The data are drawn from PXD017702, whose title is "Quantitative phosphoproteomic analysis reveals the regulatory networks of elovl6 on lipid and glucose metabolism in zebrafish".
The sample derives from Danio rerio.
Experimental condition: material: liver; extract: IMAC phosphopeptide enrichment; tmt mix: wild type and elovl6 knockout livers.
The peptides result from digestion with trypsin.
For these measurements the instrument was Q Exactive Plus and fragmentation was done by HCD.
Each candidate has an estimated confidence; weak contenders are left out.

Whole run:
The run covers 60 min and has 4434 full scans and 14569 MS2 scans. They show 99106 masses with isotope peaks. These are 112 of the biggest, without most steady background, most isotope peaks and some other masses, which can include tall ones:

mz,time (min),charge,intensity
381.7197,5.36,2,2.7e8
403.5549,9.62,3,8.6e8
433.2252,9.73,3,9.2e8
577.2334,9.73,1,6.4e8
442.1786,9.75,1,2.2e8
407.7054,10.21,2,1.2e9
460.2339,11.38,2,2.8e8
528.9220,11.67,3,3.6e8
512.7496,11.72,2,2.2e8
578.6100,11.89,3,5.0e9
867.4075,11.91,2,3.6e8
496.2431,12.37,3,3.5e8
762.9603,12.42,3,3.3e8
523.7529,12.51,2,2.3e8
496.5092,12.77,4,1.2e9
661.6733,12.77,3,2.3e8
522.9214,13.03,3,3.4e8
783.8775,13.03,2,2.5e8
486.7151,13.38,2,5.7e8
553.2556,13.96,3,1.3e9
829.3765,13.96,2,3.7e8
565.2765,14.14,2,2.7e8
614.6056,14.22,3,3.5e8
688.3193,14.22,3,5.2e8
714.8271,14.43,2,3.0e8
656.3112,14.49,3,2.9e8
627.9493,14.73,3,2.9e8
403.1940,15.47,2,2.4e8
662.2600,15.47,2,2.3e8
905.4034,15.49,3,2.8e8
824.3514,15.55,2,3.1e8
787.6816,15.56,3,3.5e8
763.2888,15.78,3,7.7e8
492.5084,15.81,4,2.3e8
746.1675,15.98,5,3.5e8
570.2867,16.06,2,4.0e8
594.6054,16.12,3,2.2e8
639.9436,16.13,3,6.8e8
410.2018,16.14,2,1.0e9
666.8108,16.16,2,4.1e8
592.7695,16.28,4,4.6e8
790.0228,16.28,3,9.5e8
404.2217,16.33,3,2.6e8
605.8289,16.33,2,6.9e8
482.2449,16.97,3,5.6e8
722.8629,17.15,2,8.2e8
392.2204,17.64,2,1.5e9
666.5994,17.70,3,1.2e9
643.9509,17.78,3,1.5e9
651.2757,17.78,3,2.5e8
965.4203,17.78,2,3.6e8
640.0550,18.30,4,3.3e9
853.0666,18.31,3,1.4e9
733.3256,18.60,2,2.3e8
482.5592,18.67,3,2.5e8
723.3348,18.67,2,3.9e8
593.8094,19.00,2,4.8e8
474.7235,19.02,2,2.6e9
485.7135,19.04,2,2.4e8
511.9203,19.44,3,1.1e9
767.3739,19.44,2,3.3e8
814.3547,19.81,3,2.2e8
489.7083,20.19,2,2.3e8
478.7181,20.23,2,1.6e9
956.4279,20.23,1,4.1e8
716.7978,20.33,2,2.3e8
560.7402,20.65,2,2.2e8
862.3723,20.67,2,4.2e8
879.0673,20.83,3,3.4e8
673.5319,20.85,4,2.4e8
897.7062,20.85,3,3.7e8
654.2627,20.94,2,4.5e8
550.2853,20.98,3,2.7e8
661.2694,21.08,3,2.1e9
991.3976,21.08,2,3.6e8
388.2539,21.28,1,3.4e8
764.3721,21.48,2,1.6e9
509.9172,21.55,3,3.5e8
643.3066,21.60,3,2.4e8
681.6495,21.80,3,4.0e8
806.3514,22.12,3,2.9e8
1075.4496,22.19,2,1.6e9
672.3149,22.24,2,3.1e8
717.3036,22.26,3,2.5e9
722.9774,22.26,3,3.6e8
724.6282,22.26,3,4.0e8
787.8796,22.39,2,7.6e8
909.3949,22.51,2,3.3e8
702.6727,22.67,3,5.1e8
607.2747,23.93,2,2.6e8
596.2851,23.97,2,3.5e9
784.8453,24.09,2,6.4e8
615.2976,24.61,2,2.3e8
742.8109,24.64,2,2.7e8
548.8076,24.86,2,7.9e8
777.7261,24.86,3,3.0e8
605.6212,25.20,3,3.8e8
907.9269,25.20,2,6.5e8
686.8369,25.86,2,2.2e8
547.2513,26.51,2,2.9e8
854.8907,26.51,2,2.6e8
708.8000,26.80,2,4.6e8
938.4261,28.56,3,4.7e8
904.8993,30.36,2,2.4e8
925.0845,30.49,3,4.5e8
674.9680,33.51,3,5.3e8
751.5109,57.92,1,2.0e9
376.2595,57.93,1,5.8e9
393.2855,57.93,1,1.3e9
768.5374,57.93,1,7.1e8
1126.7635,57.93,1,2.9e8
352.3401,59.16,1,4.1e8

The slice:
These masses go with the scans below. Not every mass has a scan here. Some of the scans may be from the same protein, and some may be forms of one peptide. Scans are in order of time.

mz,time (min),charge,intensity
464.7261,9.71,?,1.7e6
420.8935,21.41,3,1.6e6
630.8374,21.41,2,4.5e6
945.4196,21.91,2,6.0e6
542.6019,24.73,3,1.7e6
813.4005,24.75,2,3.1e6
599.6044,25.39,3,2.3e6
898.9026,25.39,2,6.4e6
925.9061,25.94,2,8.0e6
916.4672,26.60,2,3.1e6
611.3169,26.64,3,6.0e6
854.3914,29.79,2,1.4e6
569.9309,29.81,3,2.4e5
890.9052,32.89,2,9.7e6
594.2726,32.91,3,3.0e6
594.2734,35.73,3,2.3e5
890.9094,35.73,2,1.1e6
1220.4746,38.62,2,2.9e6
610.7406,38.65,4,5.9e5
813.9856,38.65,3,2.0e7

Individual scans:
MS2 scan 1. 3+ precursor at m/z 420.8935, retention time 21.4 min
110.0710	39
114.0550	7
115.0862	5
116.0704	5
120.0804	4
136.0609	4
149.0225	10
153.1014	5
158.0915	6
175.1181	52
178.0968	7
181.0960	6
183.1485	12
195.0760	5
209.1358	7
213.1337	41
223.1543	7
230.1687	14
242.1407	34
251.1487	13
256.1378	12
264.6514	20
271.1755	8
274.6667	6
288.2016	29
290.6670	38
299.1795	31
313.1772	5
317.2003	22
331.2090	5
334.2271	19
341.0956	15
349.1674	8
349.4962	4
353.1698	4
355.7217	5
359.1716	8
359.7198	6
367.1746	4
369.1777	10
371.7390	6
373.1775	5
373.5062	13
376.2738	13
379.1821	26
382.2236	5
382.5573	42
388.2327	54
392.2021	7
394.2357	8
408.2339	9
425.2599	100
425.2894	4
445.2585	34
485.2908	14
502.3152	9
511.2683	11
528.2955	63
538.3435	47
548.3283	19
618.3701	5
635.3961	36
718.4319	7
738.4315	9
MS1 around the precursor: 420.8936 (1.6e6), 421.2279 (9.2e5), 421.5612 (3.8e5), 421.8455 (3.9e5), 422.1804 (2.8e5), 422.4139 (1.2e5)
Best candidate: (+229.16)-SQT(+79.97)PLHLR, almost certain
From: BCL2/adenovirus E1B 19 kDa protein-interacting protein 3 (bnip3, Q5VK50)
Identified fragments: imm(H) (110.0710) | y1-NH3 (158.0915) | y1 (175.1181) | y3(2+) (213.1337) | LH-CO internal (223.1543) | intact tag (230.1687) | LH internal (251.1487) | y2-NH3 (271.1755) | y2 (288.2016) | b1 (317.2003) | y6-H3PO4(2+) (359.7198) | precursor-H3PO4(3+) (388.2327) | y3-NH3 (408.2339) | y3 (425.2599) | b2 (445.2585) | b3-H3PO4 (528.2955) | y4 (538.3435) | y5-NH3 (618.3701) | y5 (635.3961) | y6-H3PO4 (718.4319) | b5-H3PO4 (738.4315)

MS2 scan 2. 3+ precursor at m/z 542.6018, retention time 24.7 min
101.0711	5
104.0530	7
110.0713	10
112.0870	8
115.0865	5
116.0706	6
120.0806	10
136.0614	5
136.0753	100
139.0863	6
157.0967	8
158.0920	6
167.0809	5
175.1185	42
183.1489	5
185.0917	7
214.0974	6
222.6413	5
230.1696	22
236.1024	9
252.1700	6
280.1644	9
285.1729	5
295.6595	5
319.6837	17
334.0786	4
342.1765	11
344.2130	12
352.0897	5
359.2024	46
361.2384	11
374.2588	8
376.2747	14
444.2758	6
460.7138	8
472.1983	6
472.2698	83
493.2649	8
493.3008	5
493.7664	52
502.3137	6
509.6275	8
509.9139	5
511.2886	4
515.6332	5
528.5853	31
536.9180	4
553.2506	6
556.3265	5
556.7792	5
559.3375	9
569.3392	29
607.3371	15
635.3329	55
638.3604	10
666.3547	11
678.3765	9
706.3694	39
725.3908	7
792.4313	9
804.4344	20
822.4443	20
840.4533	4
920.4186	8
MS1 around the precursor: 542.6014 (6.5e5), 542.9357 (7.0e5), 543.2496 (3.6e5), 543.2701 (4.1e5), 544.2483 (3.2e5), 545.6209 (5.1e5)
Best candidate: (+229.16)-NQYAPSS(+79.97)PIPSR, almost certain
From: Protein TANC1 isoform X1 (tanc1b, A0AB32TVH4)
Identified fragments: imm(Q) (101.0711) | imm(R-NH3) (112.0870) | imm(Y) (136.0753) | PS-CO internal (157.0967) | y1-NH3 (158.0920) | PS-H2O internal (167.0809) | y1 (175.1185) | PS internal (185.0917) | intact tag (230.1696) | y5(2+) (285.1729) | y6-H3PO4(2+) (319.6837) | PSS(+79.97)-H2O internal (334.0786) | y3-NH3 (342.1765) | b1 (344.2130) | PSS(+79.97) internal (352.0897) | y3 (359.2024) | a2 (444.2758) | y8(2+) (460.7138) | b2 (472.2698) | precursor-NH3(3+) (536.9180) | y5 (569.3392) | a3 (607.3371) | b3 (635.3329) | y6-H3PO4 (638.3604) | a4 (678.3765) | b4 (706.3694) | y7-H3PO4 (725.3908) | y8-H3PO4 (822.4443) | y8 (920.4186)

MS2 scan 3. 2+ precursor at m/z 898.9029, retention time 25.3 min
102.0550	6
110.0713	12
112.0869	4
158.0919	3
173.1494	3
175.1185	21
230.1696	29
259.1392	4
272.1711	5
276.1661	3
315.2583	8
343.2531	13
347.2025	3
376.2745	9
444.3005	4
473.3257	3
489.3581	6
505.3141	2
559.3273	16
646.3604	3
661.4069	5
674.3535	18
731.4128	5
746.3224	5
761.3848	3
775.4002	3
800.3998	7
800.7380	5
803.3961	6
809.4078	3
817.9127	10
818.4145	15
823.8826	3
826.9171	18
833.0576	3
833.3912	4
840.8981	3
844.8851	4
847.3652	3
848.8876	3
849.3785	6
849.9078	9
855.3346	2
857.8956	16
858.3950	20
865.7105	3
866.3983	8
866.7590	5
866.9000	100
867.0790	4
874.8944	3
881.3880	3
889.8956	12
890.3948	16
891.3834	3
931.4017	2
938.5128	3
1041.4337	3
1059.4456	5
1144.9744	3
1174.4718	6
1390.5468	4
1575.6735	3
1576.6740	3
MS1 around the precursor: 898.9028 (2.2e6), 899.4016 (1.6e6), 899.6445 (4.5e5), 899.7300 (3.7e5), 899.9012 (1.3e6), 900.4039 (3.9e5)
Best candidate: (+229.16)-LTDDEM(+15.99)TGY(+79.97)VATR, highly likely
From: Mitogen-activated protein kinase 14B (mapk14b, Q9DGE1)
Identified fragments: imm(E) (102.0550) | imm(R-NH3) (112.0869) | y1-NH3 (158.0919) | y1 (175.1185) | intact tag (230.1696) | y2-NH3 (259.1392) | y2 (276.1661) | a1 (315.2583) | b1 (343.2531) | y3 (347.2025) | b2 (444.3005) | b3 (559.3273) | a4 (646.3604) | b4 (674.3535) | y6 (746.3224) | a5 (775.4002) | b5 (803.3961) | y7 (847.3652) | precursor-H3PO4(2+) (849.9078) | precursor-CH4SO(2+) (866.9000) | precursor-H2O(2+) (889.8956) | precursor-NH3(2+) (890.3948) | y9-CH4SO (1059.4456) | y10-CH4SO (1174.4718) | y12-CH4SO (1390.5468)

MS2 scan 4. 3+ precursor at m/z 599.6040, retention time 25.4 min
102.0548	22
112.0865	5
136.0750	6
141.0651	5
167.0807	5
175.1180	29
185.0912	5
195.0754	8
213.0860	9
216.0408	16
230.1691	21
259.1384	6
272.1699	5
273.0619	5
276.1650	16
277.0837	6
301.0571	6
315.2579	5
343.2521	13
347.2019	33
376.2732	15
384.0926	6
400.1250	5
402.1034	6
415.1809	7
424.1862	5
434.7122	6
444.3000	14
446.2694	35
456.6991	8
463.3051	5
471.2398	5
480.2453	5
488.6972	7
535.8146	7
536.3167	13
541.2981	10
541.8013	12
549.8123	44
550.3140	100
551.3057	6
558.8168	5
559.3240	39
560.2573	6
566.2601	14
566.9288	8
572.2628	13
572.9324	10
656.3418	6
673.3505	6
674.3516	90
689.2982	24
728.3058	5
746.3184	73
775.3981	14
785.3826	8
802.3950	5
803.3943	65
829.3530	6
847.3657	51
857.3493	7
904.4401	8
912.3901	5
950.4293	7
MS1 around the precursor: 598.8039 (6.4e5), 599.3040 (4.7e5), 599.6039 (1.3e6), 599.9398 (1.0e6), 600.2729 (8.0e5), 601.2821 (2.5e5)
The same neutral mass as scan 3, at another charge and at about the same time. The peaks in common include that scan's b3, b4, b5, y1, y2, y3, y6 and y7.
Best candidate: (+229.16)-LTDDEM(+15.99)TGY(+79.97)VATR, almost certain
From: Mitogen-activated protein kinase 14B (mapk14b, Q9DGE1)
Identified fragments: imm(E) (102.0548) | imm(R-NH3) (112.0865) | imm(Y) (136.0750) | y1 (175.1180) | imm(Y(ph)) (216.0408) | intact tag (230.1691) | y2-NH3 (259.1384) | GY(+79.97)-CO internal (273.0619) | y2 (276.1650) | EM(+15.99) internal (277.0837) | GY(+79.97) internal (301.0571) | a1 (315.2579) | b1 (343.2521) | y3 (347.2019) | TGY(+79.97)-H2O internal (384.0926) | GY(+79.97)V internal (400.1250) | TGY(+79.97) internal (402.1034) | y7-H2O(2+) (415.1809) | y7(2+) (424.1862) | b2 (444.3000) | y4 (446.2694) | y8-H2O(2+) (488.6972) | b3 (559.3240) | b4-H2O (656.3418) | b4 (674.3516) | y5 (689.2982) | y6-H2O (728.3058) | y6 (746.3184) | a5 (775.3981) | b5-H2O (785.3826) | b5 (803.3943) | y7-H2O (829.3530) | y7 (847.3657) | b6 (950.4293)

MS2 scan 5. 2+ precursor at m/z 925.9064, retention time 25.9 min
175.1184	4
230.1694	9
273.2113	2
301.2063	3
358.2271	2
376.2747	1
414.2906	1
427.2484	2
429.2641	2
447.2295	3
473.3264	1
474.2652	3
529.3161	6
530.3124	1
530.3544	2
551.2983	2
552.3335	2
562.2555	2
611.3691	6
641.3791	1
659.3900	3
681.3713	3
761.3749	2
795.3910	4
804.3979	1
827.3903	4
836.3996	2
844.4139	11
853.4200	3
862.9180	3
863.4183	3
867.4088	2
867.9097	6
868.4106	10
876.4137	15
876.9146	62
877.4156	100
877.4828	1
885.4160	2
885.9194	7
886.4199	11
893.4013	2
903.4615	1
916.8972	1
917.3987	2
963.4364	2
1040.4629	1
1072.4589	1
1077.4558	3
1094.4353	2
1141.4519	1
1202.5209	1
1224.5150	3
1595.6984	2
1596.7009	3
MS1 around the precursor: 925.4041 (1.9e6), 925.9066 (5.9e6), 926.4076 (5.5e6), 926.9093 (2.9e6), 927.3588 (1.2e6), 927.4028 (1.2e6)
Best candidate: (+229.16)-QS(+79.97)FTDSDTADEAVR, more likely than not; or (+229.16)-QSFT(+79.97)DSDTADEAVR, less likely
The fragments leave the site open.
From: Leucine carboxyl methyltransferase 1 (lcmt1, Q66L53)
Identified fragments, taking the likeliest candidate: y1 (175.1184) | intact tag (230.1694) | b1 (358.2271) | b2-H3PO4 (427.2484) | y4 (474.2652) | y7 (761.3749) | precursor-H3PO4(2+) (876.9146) | b6-H3PO4 (877.4156) | precursor-H2O(2+) (916.8972) | precursor-H2O(2+) isotope (917.3987) | y9 (963.4364)

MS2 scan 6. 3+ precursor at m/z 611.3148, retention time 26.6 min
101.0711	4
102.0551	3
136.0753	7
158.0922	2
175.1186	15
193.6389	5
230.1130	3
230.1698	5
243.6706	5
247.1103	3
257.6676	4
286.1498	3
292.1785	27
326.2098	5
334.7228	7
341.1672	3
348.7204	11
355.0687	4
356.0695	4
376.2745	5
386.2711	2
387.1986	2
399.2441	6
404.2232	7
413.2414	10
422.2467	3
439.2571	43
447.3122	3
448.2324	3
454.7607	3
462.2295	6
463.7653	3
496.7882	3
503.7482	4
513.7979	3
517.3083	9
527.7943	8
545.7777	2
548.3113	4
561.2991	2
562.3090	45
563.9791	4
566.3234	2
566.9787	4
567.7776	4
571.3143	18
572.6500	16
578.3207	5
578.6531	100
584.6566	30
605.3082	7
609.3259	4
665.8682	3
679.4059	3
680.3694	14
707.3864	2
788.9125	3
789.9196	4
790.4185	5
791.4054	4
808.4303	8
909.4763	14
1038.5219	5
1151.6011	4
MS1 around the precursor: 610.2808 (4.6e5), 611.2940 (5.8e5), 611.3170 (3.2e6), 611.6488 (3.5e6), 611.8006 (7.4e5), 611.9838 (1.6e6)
Best candidate: (+229.16)-RQS(+79.97)LETQYLTQR, almost certain
From: a variant or close relative of non-specific serine/threonine protein kinase (sik2b, E7F378)
Identified fragments: imm(Q) (101.0711) | imm(E) (102.0551) | imm(Y) (136.0753) | y1-NH3 (158.0922) | y1 (175.1186) | b1(2+) (193.6389) | TQ internal (230.1130) | intact tag (230.1698) | b2(2+) (257.6676) | y2-NH3 (286.1498) | b3-H3PO4(2+) (292.1785) | b3(2+) (341.1672) | b4-H3PO4(2+) (348.7204) | b1 (386.2711) | y3-NH3 (387.1986) | y3 (404.2232) | b5-H3PO4(2+) (413.2414) | b5(2+) (462.2295) | b6-H3PO4(2+) (463.7653) | b6-H2O(2+) (503.7482) | y4 (517.3083) | b7-H3PO4(2+) (527.7943) | b7-H2O(2+) (567.7776) | precursor-H3PO4(3+) (578.6531) | precursor-H2O(3+) (605.3082) | b8-H3PO4(2+) (609.3259) | b9-H3PO4(2+) (665.8682) | y5 (680.3694) | y6-H2O (790.4185) | y6-NH3 (791.4054) | y6 (808.4303) | y7 (909.4763) | y8 (1038.5219) | y9 (1151.6011)

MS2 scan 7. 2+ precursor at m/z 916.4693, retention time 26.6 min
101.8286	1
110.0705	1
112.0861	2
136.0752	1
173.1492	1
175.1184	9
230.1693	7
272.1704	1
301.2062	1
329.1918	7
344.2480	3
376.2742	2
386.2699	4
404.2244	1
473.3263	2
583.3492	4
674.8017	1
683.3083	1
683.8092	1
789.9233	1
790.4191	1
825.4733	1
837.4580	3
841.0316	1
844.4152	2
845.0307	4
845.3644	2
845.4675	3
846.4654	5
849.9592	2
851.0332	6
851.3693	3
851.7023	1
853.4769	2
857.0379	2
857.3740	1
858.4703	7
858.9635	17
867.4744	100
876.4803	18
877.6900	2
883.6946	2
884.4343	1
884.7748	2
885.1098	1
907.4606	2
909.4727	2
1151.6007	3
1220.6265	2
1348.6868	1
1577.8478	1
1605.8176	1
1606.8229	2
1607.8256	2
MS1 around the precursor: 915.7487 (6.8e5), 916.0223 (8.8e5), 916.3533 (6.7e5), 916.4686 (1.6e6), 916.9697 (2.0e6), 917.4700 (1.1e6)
The same neutral mass as scan 6, in a different charge state and at about the same time. Recurring here: that scan's b1, y1, y3, y7 and y9.
Best candidate: (+229.16)-RQS(+79.97)LETQYLTQR, almost certain
From: a variant or close relative of non-specific serine/threonine protein kinase (sik2b, E7F378)
Identified fragments: imm(R-NH3) (112.0861) | imm(Y) (136.0752) | y1 (175.1184) | intact tag (230.1693) | b1 (386.2699) | y3 (404.2244) | b3-H3PO4 (583.3492) | y6-H2O (790.4191) | b5-H3PO4 (825.4733) | precursor-H3PO4(2+) (867.4744) | precursor-H2O(2+) (907.4606) | y7 (909.4727) | y9 (1151.6007) | y10-H3PO4 (1220.6265) | y11-H3PO4 (1348.6868)

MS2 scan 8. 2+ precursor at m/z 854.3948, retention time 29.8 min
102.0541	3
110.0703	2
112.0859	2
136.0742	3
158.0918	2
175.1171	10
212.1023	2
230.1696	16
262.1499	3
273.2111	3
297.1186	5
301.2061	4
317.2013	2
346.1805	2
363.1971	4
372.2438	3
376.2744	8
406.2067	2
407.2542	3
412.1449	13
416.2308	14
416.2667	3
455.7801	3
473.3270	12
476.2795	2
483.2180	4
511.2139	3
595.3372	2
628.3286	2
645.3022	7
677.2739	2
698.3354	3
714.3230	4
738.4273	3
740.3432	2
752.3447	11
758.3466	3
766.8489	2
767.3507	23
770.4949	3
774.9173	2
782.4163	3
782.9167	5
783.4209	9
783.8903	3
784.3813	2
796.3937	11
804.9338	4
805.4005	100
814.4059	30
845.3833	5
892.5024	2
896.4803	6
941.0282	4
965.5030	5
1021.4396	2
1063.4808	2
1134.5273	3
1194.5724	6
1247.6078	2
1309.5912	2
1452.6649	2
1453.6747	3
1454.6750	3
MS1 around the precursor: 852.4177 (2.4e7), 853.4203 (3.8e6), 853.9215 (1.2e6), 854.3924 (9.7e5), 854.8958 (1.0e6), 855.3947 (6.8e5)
Best candidate: (+229.16)-ADGGDS(+79.97)GSYLITSR, highly likely
From: Non-receptor tyrosine-protein kinase TYK2 isoform X1 (tyk2, A0AC58J3J3)
Identified fragments: imm(R-NH3) (112.0859) | imm(Y) (136.0742) | y1-NH3 (158.0918) | y1 (175.1171) | intact tag (230.1696) | y2 (262.1499) | a1 (273.2111) | b1 (301.2061) | y3 (363.1971) | b2 (416.2308) | y4 (476.2795) | b5 (645.3022) | b6-H3PO4 (714.3230) | precursor-H3PO4(2+) (805.4005) | precursor-H2O(2+) (845.3833) | y8 (896.4803) | y9-H3PO4 (965.5030) | b9-H3PO4 (1021.4396) | y9 (1063.4808) | b10-H3PO4 (1134.5273) | y12-H3PO4 (1194.5724) | b11-H3PO4 (1247.6078) | y13-H3PO4 (1309.5912)

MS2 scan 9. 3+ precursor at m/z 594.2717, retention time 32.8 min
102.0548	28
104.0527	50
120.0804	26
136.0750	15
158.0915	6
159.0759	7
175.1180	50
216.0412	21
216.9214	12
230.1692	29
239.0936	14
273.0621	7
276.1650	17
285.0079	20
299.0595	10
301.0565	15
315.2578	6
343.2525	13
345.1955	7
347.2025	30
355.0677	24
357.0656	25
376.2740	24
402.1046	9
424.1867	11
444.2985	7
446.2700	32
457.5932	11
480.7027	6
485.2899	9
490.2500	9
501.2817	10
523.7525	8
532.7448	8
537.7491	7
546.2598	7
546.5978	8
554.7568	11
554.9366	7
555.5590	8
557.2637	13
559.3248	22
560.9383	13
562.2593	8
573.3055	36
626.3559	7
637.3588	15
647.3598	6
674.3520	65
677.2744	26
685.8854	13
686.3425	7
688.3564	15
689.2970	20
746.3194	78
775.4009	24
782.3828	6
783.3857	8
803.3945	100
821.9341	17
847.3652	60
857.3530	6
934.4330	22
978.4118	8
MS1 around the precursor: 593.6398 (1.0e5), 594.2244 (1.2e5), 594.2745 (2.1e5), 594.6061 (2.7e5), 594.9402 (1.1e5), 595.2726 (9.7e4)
Against scan 4, the neutral mass is about 16.00 Da lighter. Recurring here: scan 4's y1, y2, y3, y4, y5, y6, y7 and y7(2+). Shifted by that mass: scan 4's b6 to 934.4330.
Best candidate: (+229.16)-LTDDEMTGY(+79.97)VATR, almost certain
From: Mitogen-activated protein kinase 14B (mapk14b, Q9DGE1)
Identified fragments: imm(E) (102.0548) | imm(M) (104.0527) | imm(Y) (136.0750) | y1-NH3 (158.0915) | TG internal (159.0759) | y1 (175.1180) | imm(Y(ph)) (216.0412) | intact tag (230.1692) | GY(+79.97)-CO internal (273.0621) | y2 (276.1650) | GY(+79.97) internal (301.0565) | a1 (315.2578) | b1 (343.2525) | y3 (347.2025) | TGY(+79.97) internal (402.1046) | y7(2+) (424.1867) | b2 (444.2985) | y4 (446.2700) | y8-H2O(2+) (480.7027) | b3 (559.3248) | b4 (674.3520) | y5 (689.2970) | y6 (746.3194) | a5 (775.4009) | b5 (803.3945) | y7 (847.3652) | b6 (934.4330) | y8 (978.4118)

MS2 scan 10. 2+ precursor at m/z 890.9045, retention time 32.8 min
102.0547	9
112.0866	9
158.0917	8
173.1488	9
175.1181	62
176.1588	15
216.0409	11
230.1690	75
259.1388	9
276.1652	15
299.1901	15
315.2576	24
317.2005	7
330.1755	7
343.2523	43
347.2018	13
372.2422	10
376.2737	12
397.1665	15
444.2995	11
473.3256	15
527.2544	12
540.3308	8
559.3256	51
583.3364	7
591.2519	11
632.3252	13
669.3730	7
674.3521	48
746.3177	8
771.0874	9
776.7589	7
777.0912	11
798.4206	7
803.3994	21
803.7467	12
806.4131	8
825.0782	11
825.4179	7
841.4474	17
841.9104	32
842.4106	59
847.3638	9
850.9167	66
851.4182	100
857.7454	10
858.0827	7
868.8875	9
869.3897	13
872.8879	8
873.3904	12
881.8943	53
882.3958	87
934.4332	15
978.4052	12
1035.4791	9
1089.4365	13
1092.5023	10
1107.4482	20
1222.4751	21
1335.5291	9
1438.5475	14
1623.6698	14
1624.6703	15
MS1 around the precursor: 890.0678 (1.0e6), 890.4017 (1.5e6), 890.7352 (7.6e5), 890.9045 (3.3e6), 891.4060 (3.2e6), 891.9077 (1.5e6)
The same neutral mass as scan 9, in a different charge state and at about the same time. Recurring here: scan 9's b5, b6, y1, y2, y3, y6, y7 and y8.
Best candidate: (+229.16)-LTDDEMTGY(+79.97)VATR, almost certain
From: Mitogen-activated protein kinase 14B (mapk14b, Q9DGE1)
Identified fragments: imm(E) (102.0547) | imm(R-NH3) (112.0866) | y1-NH3 (158.0917) | y1 (175.1181) | imm(Y(ph)) (216.0409) | intact tag (230.1690) | y2-NH3 (259.1388) | y2 (276.1652) | a1 (315.2576) | y3-NH3 (330.1755) | b1 (343.2523) | y3 (347.2018) | b2 (444.2995) | b3 (559.3256) | b4 (674.3521) | y6 (746.3177) | b5 (803.3994) | precursor-H3PO4(2+) (841.9104) | precursor-H3PO4(2+) isotope (842.4106) | y7 (847.3638) | precursor-H2O(2+) (881.8943) | precursor-H2O(2+) isotope (882.3958) | b6 (934.4332) | y8 (978.4052) | b7 (1035.4791) | y9-H2O (1089.4365) | b8 (1092.5023) | y9 (1107.4482) | y10 (1222.4751) | b9 (1335.5291) | y12 (1438.5475)

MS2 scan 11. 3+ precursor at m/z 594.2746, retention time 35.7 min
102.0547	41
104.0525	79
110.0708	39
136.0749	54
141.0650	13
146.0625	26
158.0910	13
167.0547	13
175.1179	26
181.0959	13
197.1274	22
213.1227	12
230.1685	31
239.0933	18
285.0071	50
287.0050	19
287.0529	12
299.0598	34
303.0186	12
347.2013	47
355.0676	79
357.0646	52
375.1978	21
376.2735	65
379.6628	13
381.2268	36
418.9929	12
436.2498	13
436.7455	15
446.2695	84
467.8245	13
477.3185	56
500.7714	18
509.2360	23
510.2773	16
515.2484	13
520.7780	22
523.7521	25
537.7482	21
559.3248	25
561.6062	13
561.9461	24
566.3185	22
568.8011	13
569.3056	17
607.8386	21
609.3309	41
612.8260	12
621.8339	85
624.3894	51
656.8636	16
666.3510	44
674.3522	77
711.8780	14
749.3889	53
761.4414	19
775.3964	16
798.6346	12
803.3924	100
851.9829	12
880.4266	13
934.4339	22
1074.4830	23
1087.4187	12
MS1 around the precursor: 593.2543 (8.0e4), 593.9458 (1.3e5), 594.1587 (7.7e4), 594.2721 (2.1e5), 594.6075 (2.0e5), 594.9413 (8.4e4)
The same neutral mass as scan 10, at another charge, but 3 min later. A modification may sit on another residue here, which would move the fragments between the two sites. Recurring here: that scan's b3, b4, b5, b6, y1 and y3.
Best candidate: (+229.16)-LTDDEMT(+79.97)GYVATR, almost certain
From: Mitogen-activated protein kinase 14B (mapk14b, Q9DGE1)
Identified fragments: imm(E) (102.0547) | imm(M) (104.0525) | imm(Y) (136.0749) | y1-NH3 (158.0910) | y1 (175.1179) | intact tag (230.1685) | y3 (347.2013) | y7-H3PO4(2+) (375.1978) | y4 (446.2695) | b3 (559.3248) | precursor-H3PO4(3+) (561.6062) | precursor-H3PO4(3+) isotope (561.9461) | y5 (609.3309) | y6 (666.3510) | b4 (674.3522) | y7-H3PO4 (749.3889) | a5 (775.3964) | b5 (803.3924) | y8-H3PO4 (880.4266) | b6 (934.4339) | b8-H3PO4 (1074.4830)

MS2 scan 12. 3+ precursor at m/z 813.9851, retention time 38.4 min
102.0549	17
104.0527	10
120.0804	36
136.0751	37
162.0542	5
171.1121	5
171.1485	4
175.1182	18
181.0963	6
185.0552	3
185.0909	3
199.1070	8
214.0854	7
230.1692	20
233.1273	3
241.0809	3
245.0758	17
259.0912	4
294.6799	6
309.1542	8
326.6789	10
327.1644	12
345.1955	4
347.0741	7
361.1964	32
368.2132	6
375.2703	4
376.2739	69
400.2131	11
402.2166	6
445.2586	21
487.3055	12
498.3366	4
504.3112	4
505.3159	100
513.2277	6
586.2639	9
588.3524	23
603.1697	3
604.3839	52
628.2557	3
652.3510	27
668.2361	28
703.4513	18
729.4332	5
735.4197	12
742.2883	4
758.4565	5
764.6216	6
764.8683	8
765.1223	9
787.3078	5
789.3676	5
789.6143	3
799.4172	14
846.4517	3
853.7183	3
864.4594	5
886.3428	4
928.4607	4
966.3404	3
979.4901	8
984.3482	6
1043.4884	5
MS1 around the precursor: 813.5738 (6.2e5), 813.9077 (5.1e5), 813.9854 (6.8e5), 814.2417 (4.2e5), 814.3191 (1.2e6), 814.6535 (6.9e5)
Best candidate: (+42.01)-AAPTQGEDS(+79.97)DDGMDEFM(+15.99)EK(+229.16), more likely than not; or (+42.01)-AAPT(+79.97)QGEDSDDGMDEFM(+15.99)EK(+229.16), less likely
The fragments leave the site open.
From: Tetratricopeptide repeat domain 4 (ttc4, Q6IQE3)
Identified fragments, taking the likeliest candidate: imm(E) (102.0549) | imm(M) (104.0527) | imm(F) (120.0804) | b2 (185.0909) | intact tag (230.1692) | y3-CH4SO(2+) (294.6799) | PTQ-H2O internal (309.1542) | y3(2+) (326.6789) | PTQ internal (327.1644) | y4-CH4SO(2+) (368.2132) | y1 (376.2739) | y4(2+) (400.2131) | y2-H2O (487.3055) | y2 (505.3159) | PTQGE internal (513.2277) | y3-CH4SO (588.3524) | PTQGED internal (628.2557) | y3 (652.3510) | y4-CH4SO (735.4197) | y4 (799.4172) | y5-CH4SO (864.4594) | y5 (928.4607) | y6-CH4SO (979.4901) | y6 (1043.4884)

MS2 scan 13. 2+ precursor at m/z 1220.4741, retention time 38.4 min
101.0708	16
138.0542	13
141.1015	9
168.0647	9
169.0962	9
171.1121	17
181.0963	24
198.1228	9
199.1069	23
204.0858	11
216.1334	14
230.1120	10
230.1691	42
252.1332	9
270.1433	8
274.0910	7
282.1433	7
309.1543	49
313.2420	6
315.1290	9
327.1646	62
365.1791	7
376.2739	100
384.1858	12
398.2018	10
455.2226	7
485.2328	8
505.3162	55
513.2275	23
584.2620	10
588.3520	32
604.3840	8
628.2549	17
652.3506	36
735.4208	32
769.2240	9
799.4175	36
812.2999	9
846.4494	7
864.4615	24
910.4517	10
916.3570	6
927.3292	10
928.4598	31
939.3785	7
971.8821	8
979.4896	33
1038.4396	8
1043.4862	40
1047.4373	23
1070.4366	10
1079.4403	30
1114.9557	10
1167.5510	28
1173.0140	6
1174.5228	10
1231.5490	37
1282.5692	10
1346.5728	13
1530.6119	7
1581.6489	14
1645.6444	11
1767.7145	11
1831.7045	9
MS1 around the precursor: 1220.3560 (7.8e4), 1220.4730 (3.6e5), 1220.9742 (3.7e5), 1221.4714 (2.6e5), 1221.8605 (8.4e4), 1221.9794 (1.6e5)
Best candidate: (+42.01)-AAPTQGEDS(+79.97)DDGMDEFM(+15.99)EK(+229.16), almost certain
From: Tetratricopeptide repeat domain 4 (ttc4, Q6IQE3)
Identified fragments: imm(Q) (101.0708) | intact tag (230.1691) | APT-H2O internal (252.1332) | APT internal (270.1433) | b3 (282.1433) | PTQ-H2O internal (309.1543) | QGE internal (315.1290) | PTQ internal (327.1646) | b4-H2O (365.1791) | y1 (376.2739) | PTQG internal (384.1858) | APTQ internal (398.2018) | y2 (505.3162) | PTQGE internal (513.2275) | y3-CH4SO (588.3520) | PTQGED internal (628.2549) | y3 (652.3506) | y4-CH4SO (735.4208) | y4 (799.4175) | y5-CH4SO (864.4615) | y5-H2O (910.4517) | y14-H3PO4(2+) (916.3570) | y5 (928.4598) | y6-CH4SO (979.4896) | y6 (1043.4862) | y17-H3PO4(2+) (1079.4403) | y18-H3PO4(2+) (1114.9557) | y8-CH4SO (1167.5510) | y7 (1174.5228) | y8 (1231.5490) | y9-CH4SO (1282.5692) | y9 (1346.5728) | y11-H3PO4 (1530.6119) | y12-H3PO4 (1645.6444) | y14-H3PO4 (1831.7045)

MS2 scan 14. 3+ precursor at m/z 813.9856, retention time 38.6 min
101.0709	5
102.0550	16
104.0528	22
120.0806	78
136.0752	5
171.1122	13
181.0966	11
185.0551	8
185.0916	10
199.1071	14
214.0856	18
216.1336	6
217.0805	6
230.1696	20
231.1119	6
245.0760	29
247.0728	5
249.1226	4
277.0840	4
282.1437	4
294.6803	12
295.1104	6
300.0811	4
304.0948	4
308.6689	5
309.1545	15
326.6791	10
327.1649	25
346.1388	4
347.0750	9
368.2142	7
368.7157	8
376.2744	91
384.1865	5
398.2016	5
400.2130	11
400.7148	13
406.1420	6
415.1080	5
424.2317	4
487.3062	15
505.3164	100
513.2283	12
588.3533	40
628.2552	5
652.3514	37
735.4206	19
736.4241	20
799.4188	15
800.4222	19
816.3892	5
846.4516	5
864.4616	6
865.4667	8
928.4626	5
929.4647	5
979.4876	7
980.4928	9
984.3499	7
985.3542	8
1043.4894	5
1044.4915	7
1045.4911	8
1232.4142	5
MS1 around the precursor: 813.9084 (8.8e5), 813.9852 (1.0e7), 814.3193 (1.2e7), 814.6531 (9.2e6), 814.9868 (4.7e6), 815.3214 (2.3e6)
The same neutral mass as scan 13, in a different charge state and at about the same time. Recurring here: scan 13's b3, y1, y2, y3, y4, y5 and y6.
Best candidate: (+42.01)-AAPTQGEDS(+79.97)DDGMDEFM(+15.99)EK(+229.16), more likely than not; or (+42.01)-AAPT(+79.97)QGEDSDDGMDEFM(+15.99)EK(+229.16), less likely
The fragments leave the site open.
From: Tetratricopeptide repeat domain 4 (ttc4, Q6IQE3)
Identified fragments, taking the likeliest candidate: imm(Q) (101.0709) | imm(E) (102.0550) | imm(M) (104.0528) | imm(F) (120.0806) | PT-CO internal (171.1122) | PT-H2O internal (181.0966) | b2 (185.0916) | PT internal (199.1071) | ED-CO internal (217.0805) | intact tag (230.1696) | ED internal (245.0760) | MD internal (247.0728) | M(+15.99)E internal (277.0840) | b3 (282.1437) | y3-CH4SO(2+) (294.6803) | FM(+15.99) internal (295.1104) | DGM internal (304.0948) | PTQ-H2O internal (309.1545) | y3(2+) (326.6791) | PTQ internal (327.1649) | y4-CH4SO(2+) (368.2142) | y1 (376.2744) | PTQG internal (384.1865) | APTQ internal (398.2016) | y4(2+) (400.2130) | y2-H2O (487.3062) | y2 (505.3164) | PTQGE internal (513.2283) | y3-CH4SO (588.3533) | PTQGED internal (628.2552) | y3 (652.3514) | y4-CH4SO (735.4206) | y4 (799.4188) | y5-CH4SO (864.4616) | y5 (928.4626) | y5 isotope (929.4647) | y6-CH4SO (979.4876) | y6 (1043.4894)

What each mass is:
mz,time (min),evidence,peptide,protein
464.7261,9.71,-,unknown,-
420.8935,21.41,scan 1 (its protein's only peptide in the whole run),(+229.16)-SQT(+79.97)PLHLR,bnip3 (rests on one peptide)
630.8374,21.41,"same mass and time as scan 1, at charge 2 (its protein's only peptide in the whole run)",(+229.16)-SQT(+79.97)PLHLR,bnip3 (rests on one peptide)
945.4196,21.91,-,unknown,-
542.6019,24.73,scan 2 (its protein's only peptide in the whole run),(+229.16)-NQYAPSS(+79.97)PIPSR,tanc1b (rests on one peptide)
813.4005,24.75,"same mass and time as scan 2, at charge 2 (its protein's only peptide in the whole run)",(+229.16)-NQYAPSS(+79.97)PIPSR,tanc1b (rests on one peptide)
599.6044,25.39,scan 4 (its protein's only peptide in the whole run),(+229.16)-LTDDEM(+15.99)TGY(+79.97)VATR,mapk14b (rests on one peptide)
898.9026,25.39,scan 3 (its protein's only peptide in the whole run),(+229.16)-LTDDEM(+15.99)TGY(+79.97)VATR,mapk14b (rests on one peptide)
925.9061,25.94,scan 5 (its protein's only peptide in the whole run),(+229.16)-QS(+79.97)FTDSDTADEAVR (site uncertain),lcmt1 (rests on one peptide)
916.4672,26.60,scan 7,(+229.16)-RQS(+79.97)LETQYLTQR,a variant or close relative of sik2b
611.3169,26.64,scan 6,(+229.16)-RQS(+79.97)LETQYLTQR,a variant or close relative of sik2b
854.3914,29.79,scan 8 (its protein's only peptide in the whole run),(+229.16)-ADGGDS(+79.97)GSYLITSR,tyk2 (rests on one peptide)
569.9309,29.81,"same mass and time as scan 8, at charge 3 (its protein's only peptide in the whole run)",(+229.16)-ADGGDS(+79.97)GSYLITSR,tyk2 (rests on one peptide)
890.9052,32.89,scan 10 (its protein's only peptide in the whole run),(+229.16)-LTDDEMTGY(+79.97)VATR,mapk14b (rests on one peptide)
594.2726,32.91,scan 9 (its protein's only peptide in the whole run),(+229.16)-LTDDEMTGY(+79.97)VATR,mapk14b (rests on one peptide)
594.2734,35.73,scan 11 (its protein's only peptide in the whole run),(+229.16)-LTDDEMT(+79.97)GYVATR,mapk14b (rests on one peptide)
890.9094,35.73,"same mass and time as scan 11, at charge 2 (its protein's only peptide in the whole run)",(+229.16)-LTDDEMT(+79.97)GYVATR,mapk14b (rests on one peptide)
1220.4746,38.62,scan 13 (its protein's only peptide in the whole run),(+42.01)-AAPTQGEDS(+79.97)DDGMDEFM(+15.99)EK(+229.16),ttc4 (rests on one peptide)
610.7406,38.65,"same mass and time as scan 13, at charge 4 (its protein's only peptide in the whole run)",(+42.01)-AAPTQGEDS(+79.97)DDGMDEFM(+15.99)EK(+229.16),ttc4 (rests on one peptide)
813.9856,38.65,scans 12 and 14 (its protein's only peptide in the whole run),(+42.01)-AAPTQGEDS(+79.97)DDGMDEFM(+15.99)EK(+229.16) (site uncertain),ttc4 (rests on one peptide)